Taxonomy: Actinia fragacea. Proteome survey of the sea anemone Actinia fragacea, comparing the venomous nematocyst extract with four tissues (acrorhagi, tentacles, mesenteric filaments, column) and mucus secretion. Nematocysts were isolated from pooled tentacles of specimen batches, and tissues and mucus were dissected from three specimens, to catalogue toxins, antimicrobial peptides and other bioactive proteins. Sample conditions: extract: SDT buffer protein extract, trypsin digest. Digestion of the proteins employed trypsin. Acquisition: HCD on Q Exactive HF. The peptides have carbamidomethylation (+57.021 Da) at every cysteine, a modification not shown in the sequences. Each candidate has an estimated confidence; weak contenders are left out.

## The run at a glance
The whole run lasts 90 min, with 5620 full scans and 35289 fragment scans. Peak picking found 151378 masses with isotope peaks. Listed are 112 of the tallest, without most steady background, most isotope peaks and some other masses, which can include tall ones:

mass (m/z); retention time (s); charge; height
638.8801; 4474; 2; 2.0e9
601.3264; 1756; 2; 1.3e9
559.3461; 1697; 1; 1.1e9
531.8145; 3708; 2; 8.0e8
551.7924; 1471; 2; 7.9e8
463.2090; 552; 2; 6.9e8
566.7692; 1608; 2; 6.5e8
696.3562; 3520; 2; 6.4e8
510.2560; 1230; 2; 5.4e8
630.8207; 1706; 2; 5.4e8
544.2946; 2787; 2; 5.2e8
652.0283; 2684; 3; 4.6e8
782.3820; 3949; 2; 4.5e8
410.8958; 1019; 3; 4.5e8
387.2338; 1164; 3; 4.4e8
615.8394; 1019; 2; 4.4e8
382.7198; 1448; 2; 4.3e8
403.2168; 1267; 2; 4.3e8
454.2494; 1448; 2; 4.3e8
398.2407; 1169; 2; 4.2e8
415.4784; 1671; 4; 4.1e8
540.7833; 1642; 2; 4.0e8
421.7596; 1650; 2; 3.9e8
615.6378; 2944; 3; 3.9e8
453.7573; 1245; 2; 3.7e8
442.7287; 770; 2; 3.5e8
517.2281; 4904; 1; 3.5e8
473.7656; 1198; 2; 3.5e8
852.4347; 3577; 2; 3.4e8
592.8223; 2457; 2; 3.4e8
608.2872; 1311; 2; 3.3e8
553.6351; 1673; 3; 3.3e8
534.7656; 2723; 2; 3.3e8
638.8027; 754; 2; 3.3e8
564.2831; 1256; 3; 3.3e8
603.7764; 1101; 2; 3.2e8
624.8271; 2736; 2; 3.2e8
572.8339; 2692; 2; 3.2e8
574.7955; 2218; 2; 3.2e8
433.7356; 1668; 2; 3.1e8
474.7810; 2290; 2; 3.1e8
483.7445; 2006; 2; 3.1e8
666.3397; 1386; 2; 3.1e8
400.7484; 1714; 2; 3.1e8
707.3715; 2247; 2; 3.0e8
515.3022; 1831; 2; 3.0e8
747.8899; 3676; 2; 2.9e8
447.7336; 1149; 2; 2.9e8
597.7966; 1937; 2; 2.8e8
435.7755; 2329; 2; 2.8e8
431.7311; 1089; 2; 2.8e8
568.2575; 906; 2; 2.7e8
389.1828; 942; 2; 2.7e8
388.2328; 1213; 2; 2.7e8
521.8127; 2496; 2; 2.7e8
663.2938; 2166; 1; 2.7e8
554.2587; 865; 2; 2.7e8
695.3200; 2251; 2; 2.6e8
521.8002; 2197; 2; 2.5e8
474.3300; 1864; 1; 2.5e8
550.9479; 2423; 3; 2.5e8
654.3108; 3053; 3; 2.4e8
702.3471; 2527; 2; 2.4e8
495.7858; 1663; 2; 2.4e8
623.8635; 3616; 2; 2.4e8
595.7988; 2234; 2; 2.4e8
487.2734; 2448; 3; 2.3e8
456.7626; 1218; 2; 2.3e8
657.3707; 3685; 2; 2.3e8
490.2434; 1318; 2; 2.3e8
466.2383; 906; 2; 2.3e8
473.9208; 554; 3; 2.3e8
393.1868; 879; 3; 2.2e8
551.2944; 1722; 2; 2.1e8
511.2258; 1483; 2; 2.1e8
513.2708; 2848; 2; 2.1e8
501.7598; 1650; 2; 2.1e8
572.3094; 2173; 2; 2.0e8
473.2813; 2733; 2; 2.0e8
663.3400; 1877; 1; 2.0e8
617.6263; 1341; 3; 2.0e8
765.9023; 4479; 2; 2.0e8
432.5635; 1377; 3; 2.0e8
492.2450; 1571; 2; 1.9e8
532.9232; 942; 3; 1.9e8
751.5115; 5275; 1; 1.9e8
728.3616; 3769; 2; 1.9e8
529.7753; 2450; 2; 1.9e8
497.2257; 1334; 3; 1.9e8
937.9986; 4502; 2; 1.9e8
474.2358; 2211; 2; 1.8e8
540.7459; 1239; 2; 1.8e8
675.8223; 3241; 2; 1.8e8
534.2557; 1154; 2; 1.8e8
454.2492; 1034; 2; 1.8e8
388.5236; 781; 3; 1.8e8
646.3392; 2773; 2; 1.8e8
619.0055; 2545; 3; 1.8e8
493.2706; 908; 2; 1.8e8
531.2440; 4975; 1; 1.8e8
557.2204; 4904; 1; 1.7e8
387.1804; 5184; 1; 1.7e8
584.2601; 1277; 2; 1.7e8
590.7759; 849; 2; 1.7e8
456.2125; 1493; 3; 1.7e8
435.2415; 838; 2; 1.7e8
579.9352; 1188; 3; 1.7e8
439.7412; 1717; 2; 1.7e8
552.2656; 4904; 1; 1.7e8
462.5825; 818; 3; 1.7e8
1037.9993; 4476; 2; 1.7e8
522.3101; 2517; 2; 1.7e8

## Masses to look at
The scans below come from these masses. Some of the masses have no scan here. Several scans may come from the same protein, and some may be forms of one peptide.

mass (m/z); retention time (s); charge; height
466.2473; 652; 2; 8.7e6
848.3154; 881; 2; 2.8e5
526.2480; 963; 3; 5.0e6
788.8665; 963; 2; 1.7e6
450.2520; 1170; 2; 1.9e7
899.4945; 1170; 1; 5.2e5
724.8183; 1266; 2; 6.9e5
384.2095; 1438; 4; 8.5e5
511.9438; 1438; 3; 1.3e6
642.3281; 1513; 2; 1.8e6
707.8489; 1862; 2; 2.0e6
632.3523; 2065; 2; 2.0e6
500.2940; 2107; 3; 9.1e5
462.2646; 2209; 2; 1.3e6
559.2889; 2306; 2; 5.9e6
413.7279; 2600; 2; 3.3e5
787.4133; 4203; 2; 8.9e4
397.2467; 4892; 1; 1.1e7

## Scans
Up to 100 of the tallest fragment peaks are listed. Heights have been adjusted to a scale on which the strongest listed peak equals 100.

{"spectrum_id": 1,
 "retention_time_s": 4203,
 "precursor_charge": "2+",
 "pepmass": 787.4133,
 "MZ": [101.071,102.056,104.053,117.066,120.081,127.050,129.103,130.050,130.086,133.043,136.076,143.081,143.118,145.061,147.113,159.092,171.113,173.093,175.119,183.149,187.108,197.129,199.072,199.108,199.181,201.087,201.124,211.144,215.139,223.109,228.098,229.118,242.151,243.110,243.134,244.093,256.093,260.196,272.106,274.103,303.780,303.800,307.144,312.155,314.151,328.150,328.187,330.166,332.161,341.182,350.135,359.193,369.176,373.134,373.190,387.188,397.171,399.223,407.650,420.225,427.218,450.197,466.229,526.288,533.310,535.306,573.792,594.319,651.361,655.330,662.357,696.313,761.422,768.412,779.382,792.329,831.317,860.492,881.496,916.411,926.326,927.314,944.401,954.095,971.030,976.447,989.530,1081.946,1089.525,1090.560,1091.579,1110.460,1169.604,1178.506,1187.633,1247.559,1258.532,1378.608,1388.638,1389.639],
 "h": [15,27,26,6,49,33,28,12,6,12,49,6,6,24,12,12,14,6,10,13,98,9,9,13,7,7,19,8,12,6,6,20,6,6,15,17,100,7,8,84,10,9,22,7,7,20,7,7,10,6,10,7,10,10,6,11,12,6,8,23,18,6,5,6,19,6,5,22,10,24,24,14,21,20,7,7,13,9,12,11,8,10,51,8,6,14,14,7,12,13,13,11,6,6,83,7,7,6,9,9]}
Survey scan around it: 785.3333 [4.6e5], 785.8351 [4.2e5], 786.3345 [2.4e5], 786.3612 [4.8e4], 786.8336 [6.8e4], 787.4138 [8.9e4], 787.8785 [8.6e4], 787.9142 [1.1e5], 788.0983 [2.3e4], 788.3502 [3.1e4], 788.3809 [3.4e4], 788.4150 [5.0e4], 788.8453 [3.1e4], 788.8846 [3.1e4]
Annotation: 147.113 is y1 +K | 307.144 is y2 +C | 420.225 is y3 +L | 533.310 is y4 +I | 662.357 is y5 +E | 761.422 is y6 +V | 860.492 is y7 +V | 989.530 is y8 +E | 1187.633 is y10 +PT | 594.319 is y10++ | 145.061 is b2 +GS | 274.103 is b3 +E | 387.188 is b4 +L | 129.103 is y1-H2O | 130.086 is y1-NH3 | 127.050 is b2-H2O | 256.093 is b3-H2O | 369.176 is b4-H2O | 466.229 is b5-H2O | 117.066 is a2 | 359.193 is a4 | 312.155 is int SEL-H2O | 328.150 is int PTE | 328.187 is int EVV | 330.166 is int SEL | 427.218 is int SELP | 526.288 is int PTEVV | 655.330 is int PTEVVE | 102.056 is immonium E | 133.043 is immonium C(cam)
Top candidate: GSELPTEVVEILCK, firm, 99%

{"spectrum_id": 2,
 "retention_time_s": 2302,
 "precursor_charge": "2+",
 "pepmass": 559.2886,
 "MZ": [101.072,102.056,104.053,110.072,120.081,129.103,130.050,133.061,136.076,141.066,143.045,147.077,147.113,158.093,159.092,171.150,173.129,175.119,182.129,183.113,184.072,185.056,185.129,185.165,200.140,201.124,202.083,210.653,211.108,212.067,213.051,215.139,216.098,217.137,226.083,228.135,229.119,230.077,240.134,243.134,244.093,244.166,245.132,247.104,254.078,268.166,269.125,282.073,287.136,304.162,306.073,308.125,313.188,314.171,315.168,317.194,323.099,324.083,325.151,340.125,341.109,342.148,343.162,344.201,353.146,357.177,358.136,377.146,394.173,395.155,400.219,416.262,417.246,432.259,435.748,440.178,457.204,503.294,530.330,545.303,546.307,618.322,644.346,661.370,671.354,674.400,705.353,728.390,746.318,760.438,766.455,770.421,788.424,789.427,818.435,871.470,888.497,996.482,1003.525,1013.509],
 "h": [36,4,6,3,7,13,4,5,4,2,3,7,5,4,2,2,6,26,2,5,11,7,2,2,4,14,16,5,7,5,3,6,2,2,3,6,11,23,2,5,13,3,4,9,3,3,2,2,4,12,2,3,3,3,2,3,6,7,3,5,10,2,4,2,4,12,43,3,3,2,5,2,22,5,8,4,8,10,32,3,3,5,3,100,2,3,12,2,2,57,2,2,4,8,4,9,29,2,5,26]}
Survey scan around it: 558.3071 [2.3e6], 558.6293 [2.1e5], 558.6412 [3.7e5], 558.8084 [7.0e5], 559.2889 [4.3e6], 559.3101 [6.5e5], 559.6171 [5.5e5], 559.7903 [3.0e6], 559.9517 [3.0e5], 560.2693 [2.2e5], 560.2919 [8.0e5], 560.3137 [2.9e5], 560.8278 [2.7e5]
Annotation: 175.119 is y1 +R | 304.162 is y2 +E | 417.246 is y3 +L | 530.330 is y4 +L | 661.370 is y5 +M | 760.438 is y6 +V | 888.497 is y7 +Q | 1003.525 is y8 +D | 230.077 is b2 +ND | 358.136 is b3 +Q | 457.204 is b4 +V | 158.093 is y1-NH3 | 287.136 is y2-NH3 | 400.219 is y3-NH3 | 644.346 is y5-NH3 | 871.470 is y7-NH3 | 435.748 is y7-H2O++ | 212.067 is b2-H2O | 213.051 is b2-NH3 | 340.125 is b3-H2O | 341.109 is b3-NH3 | 440.178 is b4-NH3 | 202.083 is a2 | 200.140 is int QV-CO | 215.139 is int LE-CO | 216.098 is int DQ-CO | 217.137 is int ML-CO | 228.135 is int QV | 243.134 is int LE | 244.093 is int DQ | 245.132 is int ML | 343.162 is int DQV | 344.201 is int VML | 101.072 is immonium Q | 102.056 is immonium E | 104.053 is immonium M
Top candidate: NDQVMLLER, firm, 99%

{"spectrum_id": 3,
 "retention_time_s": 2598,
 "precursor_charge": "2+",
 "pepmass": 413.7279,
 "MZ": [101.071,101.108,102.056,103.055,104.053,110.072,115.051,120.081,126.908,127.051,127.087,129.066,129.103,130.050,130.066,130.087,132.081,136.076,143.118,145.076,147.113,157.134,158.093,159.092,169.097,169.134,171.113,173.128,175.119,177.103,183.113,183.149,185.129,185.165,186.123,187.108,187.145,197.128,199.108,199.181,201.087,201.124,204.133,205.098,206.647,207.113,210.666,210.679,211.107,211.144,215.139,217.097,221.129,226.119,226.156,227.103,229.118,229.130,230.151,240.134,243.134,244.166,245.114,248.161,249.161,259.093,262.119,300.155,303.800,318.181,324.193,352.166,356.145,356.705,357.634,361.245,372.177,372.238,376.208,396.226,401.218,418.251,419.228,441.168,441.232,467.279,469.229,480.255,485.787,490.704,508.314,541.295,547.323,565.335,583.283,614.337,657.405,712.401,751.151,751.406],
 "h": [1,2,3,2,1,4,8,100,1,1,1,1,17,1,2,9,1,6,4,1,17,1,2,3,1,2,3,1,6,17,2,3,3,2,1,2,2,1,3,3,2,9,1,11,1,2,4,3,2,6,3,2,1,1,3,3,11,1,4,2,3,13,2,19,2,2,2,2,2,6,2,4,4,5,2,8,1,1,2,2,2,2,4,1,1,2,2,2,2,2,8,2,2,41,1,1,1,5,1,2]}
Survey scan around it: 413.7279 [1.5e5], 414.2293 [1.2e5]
Annotation: 147.113 is y1 +K | 248.161 is y2 +T | 361.245 is y3 +L | 508.314 is y4 +F | 565.335 is y5 +G | 712.401 is y6 +F | 356.705 is y6++ | 115.051 is b2 +GG | 262.119 is b3 +F | 129.103 is y1-H2O | 130.087 is y1-NH3 | 230.151 is y2-H2O | 547.323 is y5-H2O | 376.208 is y7-H2O++ | 177.103 is int GF-CO | 187.145 is int LT-CO | 197.128 is int LT-H2O | 205.098 is int GF | 215.139 is int LT | 318.181 is int GFL | 352.166 is int FGF | 419.228 is int GFLT | 101.108 is immonium K | 120.081 is immonium F
Top candidate: GGFGFLTK, firm, 99%

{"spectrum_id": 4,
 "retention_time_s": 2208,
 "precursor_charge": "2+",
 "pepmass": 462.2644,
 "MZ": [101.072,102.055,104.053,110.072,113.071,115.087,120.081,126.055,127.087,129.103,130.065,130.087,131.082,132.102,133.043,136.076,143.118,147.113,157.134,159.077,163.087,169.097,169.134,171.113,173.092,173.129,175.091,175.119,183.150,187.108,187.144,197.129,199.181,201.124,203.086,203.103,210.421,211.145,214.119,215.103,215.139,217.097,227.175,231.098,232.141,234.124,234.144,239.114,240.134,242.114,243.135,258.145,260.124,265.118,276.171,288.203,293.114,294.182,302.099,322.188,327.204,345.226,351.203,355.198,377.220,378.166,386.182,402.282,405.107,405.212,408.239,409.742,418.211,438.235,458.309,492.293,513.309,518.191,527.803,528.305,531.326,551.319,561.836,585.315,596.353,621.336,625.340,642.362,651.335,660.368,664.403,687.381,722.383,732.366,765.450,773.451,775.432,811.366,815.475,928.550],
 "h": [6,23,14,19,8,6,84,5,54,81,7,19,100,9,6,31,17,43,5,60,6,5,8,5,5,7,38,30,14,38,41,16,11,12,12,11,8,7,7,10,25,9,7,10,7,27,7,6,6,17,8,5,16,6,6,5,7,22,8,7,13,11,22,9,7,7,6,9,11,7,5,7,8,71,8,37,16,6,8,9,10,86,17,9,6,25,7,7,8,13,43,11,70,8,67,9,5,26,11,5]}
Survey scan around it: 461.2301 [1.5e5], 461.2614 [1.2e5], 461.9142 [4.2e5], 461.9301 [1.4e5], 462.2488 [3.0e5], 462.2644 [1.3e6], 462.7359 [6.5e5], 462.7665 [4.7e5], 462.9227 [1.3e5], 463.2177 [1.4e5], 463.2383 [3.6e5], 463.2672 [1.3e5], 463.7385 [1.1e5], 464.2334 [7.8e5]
Annotation: 147.113 is y1 +K | 294.182 is y2 +F | 351.203 is y3 +G | 438.235 is y4 +S | 551.319 is y5 +L | 664.403 is y6 +L | 765.450 is y7 +T | 159.077 is b2 +SA | 260.124 is b3 +T | 129.103 is y1-H2O | 130.087 is y1-NH3 | 276.171 is y2-H2O | 409.742 is y8-H2O++ | 242.114 is b3-H2O | 355.198 is b4-H2O | 131.082 is a2 | 240.134 is int LSG-H2O | 258.145 is int LSG | 405.212 is int LSGF | 120.081 is immonium F
Top candidate: SATLLSGFK, firm, 99%

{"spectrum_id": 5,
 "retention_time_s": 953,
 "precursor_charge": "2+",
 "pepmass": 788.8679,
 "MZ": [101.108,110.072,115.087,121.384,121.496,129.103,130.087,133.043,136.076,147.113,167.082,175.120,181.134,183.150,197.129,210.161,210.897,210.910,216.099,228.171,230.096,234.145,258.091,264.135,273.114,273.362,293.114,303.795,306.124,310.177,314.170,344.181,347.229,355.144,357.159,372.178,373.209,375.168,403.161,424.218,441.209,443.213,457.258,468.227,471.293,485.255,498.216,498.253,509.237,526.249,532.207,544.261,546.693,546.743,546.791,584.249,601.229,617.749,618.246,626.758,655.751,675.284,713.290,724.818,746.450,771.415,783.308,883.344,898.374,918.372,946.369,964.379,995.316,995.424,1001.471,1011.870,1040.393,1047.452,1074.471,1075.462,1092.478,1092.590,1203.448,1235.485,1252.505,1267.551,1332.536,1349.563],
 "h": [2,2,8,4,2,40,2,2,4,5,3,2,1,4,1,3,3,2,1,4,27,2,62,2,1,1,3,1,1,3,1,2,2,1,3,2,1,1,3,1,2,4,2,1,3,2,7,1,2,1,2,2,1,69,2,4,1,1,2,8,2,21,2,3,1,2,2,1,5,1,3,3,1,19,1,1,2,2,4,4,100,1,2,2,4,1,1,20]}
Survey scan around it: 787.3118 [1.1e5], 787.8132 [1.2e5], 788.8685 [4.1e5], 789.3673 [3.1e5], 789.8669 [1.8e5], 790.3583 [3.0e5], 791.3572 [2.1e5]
Annotation: 147.113 is y1 +K | 310.177 is y2 +Y | 424.218 is y3 +N | 584.249 is y4 +C | 713.290 is y5 +E | 898.374 is y7 +GQ | 995.424 is y8 +P | 498.216 is y8++ | 1092.478 is y9 +P | 546.743 is y9++ | 1252.505 is y10 +C | 626.758 is y10++ | 1349.563 is y11 +P | 675.284 is y11++ | 724.818 is y12++ +V | 228.171 is b2 +KV | 485.255 is b4 +PC | 1267.551 is b11 | 129.103 is y1-H2O | 130.087 is y1-NH3 | 1074.471 is y9-H2O | 1235.485 is y10-NH3 | 617.749 is y10-H2O++ | 618.246 is y10-NH3++ | 1332.536 is y11-NH3 | 210.161 is b2-H2O | 468.227 is b4-NH3 | 101.108 is a1 | 457.258 is a4 | 197.129 is int VP | 230.096 is int PC-CO | 258.091 is int PC | 355.144 is int PCP | 357.159 is int VPC | 509.237 is int PPGQE | 133.043 is immonium C(cam) | 136.076 is immonium Y
Top candidate: KVPCPPGQECNYK, firm, 99%

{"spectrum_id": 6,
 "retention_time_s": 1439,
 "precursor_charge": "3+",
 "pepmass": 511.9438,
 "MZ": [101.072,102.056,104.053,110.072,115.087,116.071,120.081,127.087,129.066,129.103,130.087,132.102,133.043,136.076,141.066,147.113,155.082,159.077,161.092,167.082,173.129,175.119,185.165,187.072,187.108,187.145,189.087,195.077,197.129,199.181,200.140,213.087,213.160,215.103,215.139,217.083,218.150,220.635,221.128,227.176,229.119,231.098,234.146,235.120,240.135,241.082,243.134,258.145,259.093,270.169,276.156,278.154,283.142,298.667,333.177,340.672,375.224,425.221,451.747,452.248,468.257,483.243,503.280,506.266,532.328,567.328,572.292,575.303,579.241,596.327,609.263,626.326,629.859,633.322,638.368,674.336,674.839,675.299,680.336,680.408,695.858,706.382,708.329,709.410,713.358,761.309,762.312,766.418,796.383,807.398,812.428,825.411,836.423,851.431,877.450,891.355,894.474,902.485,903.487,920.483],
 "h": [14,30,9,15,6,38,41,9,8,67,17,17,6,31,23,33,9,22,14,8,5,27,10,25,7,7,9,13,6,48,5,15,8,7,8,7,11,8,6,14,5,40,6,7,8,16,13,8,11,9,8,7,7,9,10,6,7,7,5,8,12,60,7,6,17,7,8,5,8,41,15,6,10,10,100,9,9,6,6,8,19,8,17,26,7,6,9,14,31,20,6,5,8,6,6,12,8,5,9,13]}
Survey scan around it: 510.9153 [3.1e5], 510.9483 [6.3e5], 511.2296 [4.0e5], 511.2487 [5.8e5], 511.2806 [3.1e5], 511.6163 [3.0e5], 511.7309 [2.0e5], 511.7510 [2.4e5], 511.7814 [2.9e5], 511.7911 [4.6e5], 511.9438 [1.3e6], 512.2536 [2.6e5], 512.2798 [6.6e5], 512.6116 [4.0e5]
Annotation: 175.119 is y1 +R | 483.243 is y4 +GNH | 596.327 is y5 +L | 298.667 is y5++ | 709.410 is y6 +L | 532.328 is y9++ +RVV | 638.368 is y11++ +PD | 259.093 is b2 +EE | 825.411 is b7 | 629.859 is y11-NH3++ | 241.082 is b2-H2O | 609.263 is b5-H2O | 708.329 is b6-H2O | 807.398 is b7-H2O | 920.483 is b8-H2O | 102.056 is a1 | 231.098 is a2 | 506.266 is parent-NH3+++ | 468.257 is int PDRV | 567.328 is int PDRVV | 680.408 is int PDRVVL | 110.072 is immonium H
Top candidate: EEPDRVVLLGNHR, firm, 99%

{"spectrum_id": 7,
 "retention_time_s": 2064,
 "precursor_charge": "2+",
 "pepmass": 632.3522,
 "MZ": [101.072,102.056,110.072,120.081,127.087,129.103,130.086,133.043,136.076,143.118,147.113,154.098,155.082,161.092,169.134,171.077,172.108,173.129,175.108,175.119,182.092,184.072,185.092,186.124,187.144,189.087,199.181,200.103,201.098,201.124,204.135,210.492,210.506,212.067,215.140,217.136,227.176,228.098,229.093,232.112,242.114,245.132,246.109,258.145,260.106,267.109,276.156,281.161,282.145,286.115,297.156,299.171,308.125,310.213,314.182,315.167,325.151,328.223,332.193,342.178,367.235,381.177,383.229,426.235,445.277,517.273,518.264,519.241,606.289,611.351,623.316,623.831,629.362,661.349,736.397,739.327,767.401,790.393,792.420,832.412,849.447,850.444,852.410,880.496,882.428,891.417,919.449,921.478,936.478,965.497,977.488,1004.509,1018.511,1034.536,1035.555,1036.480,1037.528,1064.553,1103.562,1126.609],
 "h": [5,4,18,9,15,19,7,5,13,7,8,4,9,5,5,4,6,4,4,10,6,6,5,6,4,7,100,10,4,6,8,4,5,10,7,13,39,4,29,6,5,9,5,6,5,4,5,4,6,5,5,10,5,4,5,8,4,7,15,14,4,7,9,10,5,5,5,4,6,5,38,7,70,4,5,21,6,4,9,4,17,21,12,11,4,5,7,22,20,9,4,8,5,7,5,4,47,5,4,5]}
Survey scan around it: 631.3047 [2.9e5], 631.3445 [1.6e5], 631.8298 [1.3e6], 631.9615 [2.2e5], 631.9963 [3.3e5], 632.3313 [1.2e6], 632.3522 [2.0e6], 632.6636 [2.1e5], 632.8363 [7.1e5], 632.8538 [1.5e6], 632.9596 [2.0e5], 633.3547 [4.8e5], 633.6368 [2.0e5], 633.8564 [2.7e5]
Annotation: 147.113 is y1 +K | 204.135 is y2 +G | 332.193 is y3 +Q | 445.277 is y4 +I | 629.362 is y6 +PS | 792.420 is y7 +Y | 849.447 is y8 +G | 936.478 is y9 +S | 1037.528 is y10 +T | 227.176 is b2 +II | 328.223 is b3 +T | 129.103 is y1-H2O | 130.086 is y1-NH3 | 186.124 is y2-H2O | 314.182 is y3-H2O | 315.167 is y3-NH3 | 611.351 is y6-H2O | 919.449 is y9-NH3 | 310.213 is b3-H2O | 199.181 is a2 | 228.098 is int TSG-H2O | 246.109 is int TSG | 299.171 is int IQG | 308.125 is int SGY | 426.235 is int PSIQ | 101.072 is immonium Q | 136.076 is immonium Y
Top candidate: IITSGYPSIQGK, firm, 99%

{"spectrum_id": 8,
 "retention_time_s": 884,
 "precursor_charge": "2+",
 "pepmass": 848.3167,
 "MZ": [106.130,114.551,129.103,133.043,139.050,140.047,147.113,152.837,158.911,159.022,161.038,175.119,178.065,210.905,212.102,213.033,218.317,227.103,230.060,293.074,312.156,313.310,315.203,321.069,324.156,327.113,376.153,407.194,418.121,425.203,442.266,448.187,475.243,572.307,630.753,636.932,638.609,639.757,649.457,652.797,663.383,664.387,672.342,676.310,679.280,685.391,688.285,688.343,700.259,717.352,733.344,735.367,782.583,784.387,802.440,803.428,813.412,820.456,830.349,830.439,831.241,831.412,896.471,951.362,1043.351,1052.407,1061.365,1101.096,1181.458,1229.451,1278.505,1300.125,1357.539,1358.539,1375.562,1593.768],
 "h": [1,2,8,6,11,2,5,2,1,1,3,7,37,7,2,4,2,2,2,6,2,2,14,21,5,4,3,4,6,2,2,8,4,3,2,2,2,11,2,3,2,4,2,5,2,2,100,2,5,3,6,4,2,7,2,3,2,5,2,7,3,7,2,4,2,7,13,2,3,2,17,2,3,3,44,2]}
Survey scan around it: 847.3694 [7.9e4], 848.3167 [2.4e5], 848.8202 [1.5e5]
Annotation: 147.113 is y1 +K | 315.203 is y3 +PA | 676.310 is y6 +CSN | 951.362 is y8 +CD | 1052.407 is y9 +T | 1181.458 is y10 +E | 1278.505 is y11 +P | 639.757 is y11++ | 1375.562 is y12 +P | 688.285 is y12++ | 321.069 is b2 +CC | 418.121 is b3 +P | 129.103 is y1-H2O | 630.753 is y11-H2O++ | 1357.539 is y12-H2O | 1358.539 is y12-NH3 | 679.280 is y12-H2O++ | 133.043 is a1 | 293.074 is a2 | 212.102 is int NP | 227.103 is int PE | 324.156 is int PPE | 425.203 is int PPET | 700.259 is int PPETCD
Top candidate: CCPPETCDCSNPAK, firm, 99%

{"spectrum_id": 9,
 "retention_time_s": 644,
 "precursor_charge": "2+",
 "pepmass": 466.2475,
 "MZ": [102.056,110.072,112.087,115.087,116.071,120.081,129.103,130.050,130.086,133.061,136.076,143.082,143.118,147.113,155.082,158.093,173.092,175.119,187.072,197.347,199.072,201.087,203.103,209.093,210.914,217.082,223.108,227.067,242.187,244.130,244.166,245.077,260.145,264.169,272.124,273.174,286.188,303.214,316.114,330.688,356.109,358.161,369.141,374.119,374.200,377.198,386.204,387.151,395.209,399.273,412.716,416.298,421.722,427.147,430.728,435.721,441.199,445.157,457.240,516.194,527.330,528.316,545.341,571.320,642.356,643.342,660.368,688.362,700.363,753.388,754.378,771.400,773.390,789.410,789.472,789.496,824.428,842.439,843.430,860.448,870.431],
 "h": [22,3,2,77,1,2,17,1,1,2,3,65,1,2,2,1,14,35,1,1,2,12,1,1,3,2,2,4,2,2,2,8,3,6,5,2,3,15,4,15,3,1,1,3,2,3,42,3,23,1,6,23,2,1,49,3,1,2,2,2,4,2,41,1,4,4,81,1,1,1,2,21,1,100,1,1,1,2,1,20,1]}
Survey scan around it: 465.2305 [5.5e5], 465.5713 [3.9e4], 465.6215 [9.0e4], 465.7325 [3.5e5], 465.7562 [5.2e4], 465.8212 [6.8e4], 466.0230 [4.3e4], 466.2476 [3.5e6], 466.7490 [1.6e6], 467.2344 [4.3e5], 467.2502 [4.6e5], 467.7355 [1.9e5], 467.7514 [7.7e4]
Annotation: 147.113 is y1 +K | 303.214 is y2 +R | 416.298 is y3 +L | 545.341 is y4 +E | 273.174 is y4++ | 860.448 is y7 +EDA | 430.728 is y7++ | 201.087 is b2 +AE | 316.114 is b3 +D | 387.151 is b4 +A | 516.194 is b5 +E | 129.103 is y1-H2O | 130.086 is y1-NH3 | 286.188 is y2-NH3 | 399.273 is y3-NH3 | 527.330 is y4-H2O | 528.316 is y4-NH3 | 264.169 is y4-H2O++ | 842.439 is y7-H2O | 421.722 is y7-H2O++ | 369.141 is b4-H2O | 173.092 is a2 | 457.240 is parent-H2O++ | 445.157 is int EDAE | 102.056 is immonium E | 112.087 is immonium R-NH3
Top candidate: AEDAELRK, good, 95%

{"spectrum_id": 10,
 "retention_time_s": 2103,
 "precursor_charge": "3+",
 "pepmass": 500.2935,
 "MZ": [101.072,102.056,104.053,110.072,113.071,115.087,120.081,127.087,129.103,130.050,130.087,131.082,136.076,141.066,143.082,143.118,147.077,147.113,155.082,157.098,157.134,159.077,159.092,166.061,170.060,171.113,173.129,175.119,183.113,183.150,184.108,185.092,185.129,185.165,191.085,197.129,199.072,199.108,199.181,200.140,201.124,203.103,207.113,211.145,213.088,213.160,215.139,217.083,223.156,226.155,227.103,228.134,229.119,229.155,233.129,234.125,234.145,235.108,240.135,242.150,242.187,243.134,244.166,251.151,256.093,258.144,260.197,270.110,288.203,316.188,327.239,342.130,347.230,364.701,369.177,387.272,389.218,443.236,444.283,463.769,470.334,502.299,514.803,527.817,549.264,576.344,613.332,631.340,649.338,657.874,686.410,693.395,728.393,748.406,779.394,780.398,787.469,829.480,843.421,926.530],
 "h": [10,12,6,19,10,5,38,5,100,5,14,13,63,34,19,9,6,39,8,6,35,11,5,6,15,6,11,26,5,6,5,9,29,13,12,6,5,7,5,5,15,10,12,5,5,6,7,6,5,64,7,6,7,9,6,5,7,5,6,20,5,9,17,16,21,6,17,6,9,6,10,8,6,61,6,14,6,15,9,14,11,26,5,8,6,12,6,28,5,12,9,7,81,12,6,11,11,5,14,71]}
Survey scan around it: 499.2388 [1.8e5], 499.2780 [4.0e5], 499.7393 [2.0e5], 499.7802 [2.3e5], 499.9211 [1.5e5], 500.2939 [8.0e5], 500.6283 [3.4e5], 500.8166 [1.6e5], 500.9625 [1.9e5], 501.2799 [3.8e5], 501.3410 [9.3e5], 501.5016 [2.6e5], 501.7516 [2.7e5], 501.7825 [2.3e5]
Annotation: 147.113 is y1 +K | 260.197 is y2 +I | 470.334 is y4 +PL | 829.480 is y8 | 926.530 is y9 +P | 463.769 is y9++ | 527.817 is y10++ +K | 576.344 is y11++ +P | 657.874 is y12++ +Y | 693.395 is y13++ +A | 185.129 is b2 +IA | 129.103 is y1-H2O | 130.087 is y1-NH3 | 242.187 is y2-H2O | 157.134 is a2 | 389.218 is int YPK | 136.076 is immonium Y
Top candidate: IAYPKPGTSNPLIK, firm, 99%

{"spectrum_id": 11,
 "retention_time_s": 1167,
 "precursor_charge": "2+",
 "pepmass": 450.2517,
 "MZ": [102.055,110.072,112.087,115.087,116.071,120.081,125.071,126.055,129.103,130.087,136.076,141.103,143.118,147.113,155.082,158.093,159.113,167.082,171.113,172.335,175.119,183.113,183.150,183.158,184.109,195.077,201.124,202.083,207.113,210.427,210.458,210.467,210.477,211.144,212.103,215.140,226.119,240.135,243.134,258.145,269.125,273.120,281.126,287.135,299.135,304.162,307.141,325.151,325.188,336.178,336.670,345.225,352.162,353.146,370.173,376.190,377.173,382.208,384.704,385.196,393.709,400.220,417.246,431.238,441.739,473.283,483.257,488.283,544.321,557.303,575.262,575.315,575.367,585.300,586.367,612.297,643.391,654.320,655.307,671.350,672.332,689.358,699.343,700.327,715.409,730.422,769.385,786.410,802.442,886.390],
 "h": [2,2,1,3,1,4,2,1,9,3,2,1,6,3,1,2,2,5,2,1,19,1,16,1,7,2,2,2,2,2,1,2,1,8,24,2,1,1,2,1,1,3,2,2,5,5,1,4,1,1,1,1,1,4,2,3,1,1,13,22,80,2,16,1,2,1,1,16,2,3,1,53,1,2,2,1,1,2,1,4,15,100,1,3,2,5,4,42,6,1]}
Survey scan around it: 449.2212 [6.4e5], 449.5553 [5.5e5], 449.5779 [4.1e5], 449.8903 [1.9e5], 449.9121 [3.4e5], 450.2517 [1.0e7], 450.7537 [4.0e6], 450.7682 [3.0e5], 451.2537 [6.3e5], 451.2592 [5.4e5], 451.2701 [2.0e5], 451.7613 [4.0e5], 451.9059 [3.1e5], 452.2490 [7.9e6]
Annotation: 175.119 is y1 +R | 304.162 is y2 +E | 417.246 is y3 +L | 488.283 is y4 +A | 575.315 is y5 +S | 689.358 is y6 +N | 786.410 is y7 +P | 393.709 is y7++ | 211.144 is b2 +LP | 325.188 is b3 +N | 483.257 is b5 +SA | 158.093 is y1-NH3 | 287.135 is y2-NH3 | 400.220 is y3-NH3 | 557.303 is y5-H2O | 671.350 is y6-H2O | 672.332 is y6-NH3 | 336.178 is y6-H2O++ | 336.670 is y6-NH3++ | 769.385 is y7-NH3 | 384.704 is y7-H2O++ | 385.196 is y7-NH3++ | 183.150 is a2 | 441.739 is parent-NH3++ | 184.109 is int PN-CO | 202.083 is int NS | 212.103 is int PN | 215.140 is int LE-CO | 243.134 is int LE | 273.120 is int NSA | 281.126 is int PNS-H2O | 299.135 is int PNS | 370.173 is int PNSA | 612.297 is int PNSALE | 102.055 is immonium E | 112.087 is immonium R-NH3
Top candidate: LPNSALER, firm, 99%

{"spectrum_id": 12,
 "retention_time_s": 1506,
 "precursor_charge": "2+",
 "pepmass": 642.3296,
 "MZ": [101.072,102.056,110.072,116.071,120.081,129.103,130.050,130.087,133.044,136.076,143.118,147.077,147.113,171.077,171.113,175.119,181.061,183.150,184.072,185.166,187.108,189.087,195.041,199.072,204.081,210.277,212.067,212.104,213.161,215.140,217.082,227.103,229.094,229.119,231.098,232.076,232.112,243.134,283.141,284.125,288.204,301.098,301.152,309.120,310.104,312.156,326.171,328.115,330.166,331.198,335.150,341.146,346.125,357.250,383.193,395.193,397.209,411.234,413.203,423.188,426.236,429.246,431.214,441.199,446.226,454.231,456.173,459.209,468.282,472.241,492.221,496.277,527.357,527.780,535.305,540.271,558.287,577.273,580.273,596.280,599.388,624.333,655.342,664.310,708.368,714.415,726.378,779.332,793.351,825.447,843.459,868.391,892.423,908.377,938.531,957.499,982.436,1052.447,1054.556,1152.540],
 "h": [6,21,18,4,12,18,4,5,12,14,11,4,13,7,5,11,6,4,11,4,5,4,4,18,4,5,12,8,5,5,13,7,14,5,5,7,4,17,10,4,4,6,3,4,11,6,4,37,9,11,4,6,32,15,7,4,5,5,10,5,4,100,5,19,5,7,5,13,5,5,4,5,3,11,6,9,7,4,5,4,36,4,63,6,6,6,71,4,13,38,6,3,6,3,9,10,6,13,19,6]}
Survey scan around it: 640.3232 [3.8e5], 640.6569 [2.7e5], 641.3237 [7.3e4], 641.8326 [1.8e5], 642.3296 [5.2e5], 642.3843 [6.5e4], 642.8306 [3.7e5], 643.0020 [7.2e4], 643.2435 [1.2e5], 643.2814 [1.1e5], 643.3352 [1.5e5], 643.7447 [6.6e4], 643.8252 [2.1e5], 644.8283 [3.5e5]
Annotation: 147.113 is y1 +K | 429.246 is y4 +PGQ | 655.342 is y6 +PE | 825.447 is y8 +VA | 938.531 is y9 +L | 217.082 is b2 +ES | 346.125 is b3 +E | 459.209 is b4 +L | 129.103 is y1-H2O | 130.087 is y1-NH3 | 411.234 is y4-H2O | 199.072 is b2-H2O | 328.115 is b3-H2O | 441.199 is b4-H2O | 540.271 is b5-H2O | 102.056 is a1 | 189.087 is a2 | 431.214 is a4 | 143.118 is int VA-CO | 171.113 is int VA | 185.166 is int LV-CO | 213.161 is int LV | 215.140 is int EL-CO | 227.103 is int PE | 243.134 is int EL | 283.141 is int PGQ | 284.125 is int EPG | 312.156 is int SEL-H2O | 330.166 is int SEL | 395.193 is int APEP | 397.209 is int VAPE | 101.072 is immonium Q
Top candidate: ESELVAPEPGQK, firm, 99%

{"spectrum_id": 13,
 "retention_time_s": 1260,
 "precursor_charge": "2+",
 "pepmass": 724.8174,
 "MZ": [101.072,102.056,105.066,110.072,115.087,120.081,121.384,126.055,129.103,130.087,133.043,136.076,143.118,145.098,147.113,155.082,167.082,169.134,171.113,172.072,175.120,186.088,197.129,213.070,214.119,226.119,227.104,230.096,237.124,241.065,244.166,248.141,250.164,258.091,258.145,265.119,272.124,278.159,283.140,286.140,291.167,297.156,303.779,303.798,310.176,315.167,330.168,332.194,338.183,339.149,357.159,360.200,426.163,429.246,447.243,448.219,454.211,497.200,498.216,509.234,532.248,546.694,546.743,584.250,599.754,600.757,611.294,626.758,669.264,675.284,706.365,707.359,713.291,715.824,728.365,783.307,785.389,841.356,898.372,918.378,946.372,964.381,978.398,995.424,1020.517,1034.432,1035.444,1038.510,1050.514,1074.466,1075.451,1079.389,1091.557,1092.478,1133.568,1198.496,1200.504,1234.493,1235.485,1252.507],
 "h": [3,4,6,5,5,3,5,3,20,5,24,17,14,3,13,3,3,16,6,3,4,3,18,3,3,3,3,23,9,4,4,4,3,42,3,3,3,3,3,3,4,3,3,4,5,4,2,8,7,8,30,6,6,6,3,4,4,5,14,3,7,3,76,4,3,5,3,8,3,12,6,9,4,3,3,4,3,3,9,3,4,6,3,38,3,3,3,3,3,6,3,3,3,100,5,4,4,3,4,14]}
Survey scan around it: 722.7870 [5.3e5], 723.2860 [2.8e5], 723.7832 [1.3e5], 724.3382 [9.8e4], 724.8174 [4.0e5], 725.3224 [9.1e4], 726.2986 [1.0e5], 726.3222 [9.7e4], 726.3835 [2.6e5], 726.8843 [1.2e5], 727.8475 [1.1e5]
Relative to scan 5, this peptide measures about 128.10 Da lighter. Recurring here: scan 5's y7, y8, y8++, y9, y9++, y10, y10++ and y11++. Shifted by that mass: that scan's b4 to 357.159 (b3 here).
Annotation: 147.113 is y1 +K | 310.176 is y2 +Y | 584.250 is y4 +CN | 713.291 is y5 +E | 841.356 is y6 +Q | 898.372 is y7 +G | 995.424 is y8 +P | 498.216 is y8++ | 1092.478 is y9 +P | 546.743 is y9++ | 1252.507 is y10 +C | 626.758 is y10++ | 675.284 is y11++ +P | 197.129 is b2 +VP | 357.159 is b3 +C | 454.211 is b4 +P | 129.103 is y1-H2O | 130.087 is y1-NH3 | 978.398 is y8-NH3 | 1074.466 is y9-H2O | 1075.451 is y9-NH3 | 1234.493 is y10-H2O | 1235.485 is y10-NH3 | 339.149 is b3-H2O | 169.134 is a2 | 155.082 is int PG | 186.088 is int GQ | 230.096 is int PC-CO | 258.091 is int PC | 283.140 is int PGQ | 509.234 is int PPGQE | 669.264 is int PPGQEC | 101.072 is immonium Q | 102.056 is immonium E | 133.043 is immonium C(cam) | 136.076 is immonium Y
Top candidate: VPCPPGQECNYK, firm, 99%

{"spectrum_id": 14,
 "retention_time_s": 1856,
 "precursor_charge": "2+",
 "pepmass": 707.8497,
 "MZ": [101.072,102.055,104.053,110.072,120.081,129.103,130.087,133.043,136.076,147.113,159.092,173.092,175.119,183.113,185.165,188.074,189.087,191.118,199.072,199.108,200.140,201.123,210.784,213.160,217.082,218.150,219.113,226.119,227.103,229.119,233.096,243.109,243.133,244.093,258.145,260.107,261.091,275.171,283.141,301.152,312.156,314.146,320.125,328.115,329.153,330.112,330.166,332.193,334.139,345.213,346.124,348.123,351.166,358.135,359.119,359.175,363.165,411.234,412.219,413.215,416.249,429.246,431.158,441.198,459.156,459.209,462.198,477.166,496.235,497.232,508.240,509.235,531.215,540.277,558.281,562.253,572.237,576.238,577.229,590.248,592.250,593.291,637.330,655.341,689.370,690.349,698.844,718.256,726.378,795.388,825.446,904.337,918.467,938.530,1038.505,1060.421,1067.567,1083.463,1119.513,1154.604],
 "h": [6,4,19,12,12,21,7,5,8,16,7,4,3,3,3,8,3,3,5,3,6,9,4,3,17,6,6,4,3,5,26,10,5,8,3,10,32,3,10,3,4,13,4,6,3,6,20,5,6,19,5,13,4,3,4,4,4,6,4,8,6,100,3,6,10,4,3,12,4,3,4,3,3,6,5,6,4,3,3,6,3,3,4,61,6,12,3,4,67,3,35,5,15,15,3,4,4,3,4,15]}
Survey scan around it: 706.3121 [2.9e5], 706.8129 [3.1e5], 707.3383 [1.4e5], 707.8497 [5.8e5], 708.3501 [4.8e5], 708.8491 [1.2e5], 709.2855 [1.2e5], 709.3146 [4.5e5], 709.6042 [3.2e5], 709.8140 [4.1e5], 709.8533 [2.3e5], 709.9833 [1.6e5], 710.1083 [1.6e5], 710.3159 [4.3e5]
Against scan 12, the neutral mass is about 131.04 Da heavier. Shared peaks include that scan's y1, y4, y6, y8 and y9. Shifted by that mass: that scan's b2 to 348.123 (b3 here), b3 to 477.166 (b4 here), b4 to 590.248 (b5 here).
Annotation: 147.113 is y1 +K | 275.171 is y2 +Q | 332.193 is y3 +G | 429.246 is y4 +P | 655.341 is y6 +PE | 726.378 is y7 +A | 825.446 is y8 +V | 938.530 is y9 +L | 1067.567 is y10 +E | 1154.604 is y11 +S | 261.091 is b2 +ME | 348.123 is b3 +S | 477.166 is b4 +E | 590.248 is b5 +L | 129.103 is y1-H2O | 130.087 is y1-NH3 | 258.145 is y2-NH3 | 411.234 is y4-H2O | 412.219 is y4-NH3 | 540.277 is y5-H2O | 637.330 is y6-H2O | 330.112 is b3-H2O | 459.156 is b4-H2O | 572.237 is b5-H2O | 233.096 is a2 | 320.125 is a3 | 562.253 is a5 | 698.844 is parent-H2O++ | 185.165 is int LV-CO | 189.087 is int ES-CO | 199.072 is int ES-H2O | 199.108 is int PE-CO | 213.160 is int LV | 217.082 is int ES | 227.103 is int PE | 243.133 is int EL | 283.141 is int PGQ | 312.156 is int SEL-H2O | 328.115 is int ESE-H2O | 330.166 is int SEL | 346.124 is int ESE | 459.209 is int ESEL | 509.235 is int PEPGQ | 101.072 is immonium Q | 102.055 is immonium E | 104.053 is immonium M
Top candidate: MESELVAPEPGQK, firm, 99%

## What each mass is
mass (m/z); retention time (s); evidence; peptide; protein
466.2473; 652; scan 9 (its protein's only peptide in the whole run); AEDAELRK; Uncharacterized protein LOC116295486 isoform X1 (A0A6P8I2P1) (rests on one peptide)
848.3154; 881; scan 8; CCPPETCDCSNPAK; Neurogenic locus notch homolog protein 1-like (A0A6P8IF13)
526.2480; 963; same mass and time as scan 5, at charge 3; KVPCPPGQECNYK; Uncharacterized protein LOC116293536 (A0A6P8HW66)
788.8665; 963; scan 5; KVPCPPGQECNYK; Uncharacterized protein LOC116293536 (A0A6P8HW66)
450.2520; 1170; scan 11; LPNSALER; Uncharacterized protein LOC116293536 (A0A6P8HW66)
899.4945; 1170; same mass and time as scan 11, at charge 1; LPNSALER; Uncharacterized protein LOC116293536 (A0A6P8HW66)
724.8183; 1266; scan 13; VPCPPGQECNYK; Uncharacterized protein LOC116293536 (A0A6P8HW66)
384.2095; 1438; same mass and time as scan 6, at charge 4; EEPDRVVLLGNHR; glutamate carboxypeptidase II (A0A6P8IWW8)
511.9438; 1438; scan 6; EEPDRVVLLGNHR; glutamate carboxypeptidase II (A0A6P8IWW8)
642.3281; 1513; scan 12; ESELVAPEPGQK; Uncharacterized protein LOC116293536 (A0A6P8HW66)
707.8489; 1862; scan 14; MESELVAPEPGQK; Uncharacterized protein LOC116293536 (A0A6P8HW66)
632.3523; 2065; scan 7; IITSGYPSIQGK; trans-L-3-hydroxyproline dehydratase (A0A6P8IFF2)
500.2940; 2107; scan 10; IAYPKPGTSNPLIK; Prolyl endopeptidase FAP-like isoform X1 (A0A6P8HFE3)
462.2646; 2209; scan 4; SATLLSGFK; glutamate carboxypeptidase II (A0A6P8IWW8)
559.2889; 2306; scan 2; NDQVMLLER; glutamate carboxypeptidase II (A0A6P8IWW8)
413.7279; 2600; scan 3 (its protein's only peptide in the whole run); GGFGFLTK; FAD-linked oxidoreductase DDB_G0289697-like (A0A6P8IL87) (rests on one peptide)
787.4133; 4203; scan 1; GSELPTEVVEILCK; Calcium-transporting ATPase (A0A6P8ICL2)
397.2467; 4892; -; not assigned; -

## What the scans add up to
- Scans 2, 4 and 6: 3 peptides of glutamate carboxypeptidase II (LOC116305801, A0A6P8IWW8, Actinia tenebrosa). These scans cover residues 376-388, 604-612 and 666-674 of its 747 residues.
- Scans 5, 11, 12, 13 and 14: 5 peptides of Uncharacterized protein LOC116293536 (LOC116293536, A0A6P8HW66, Actinia tenebrosa). These scans cover residues 250-257, 306-318 and 411-423 of its 1703 residues.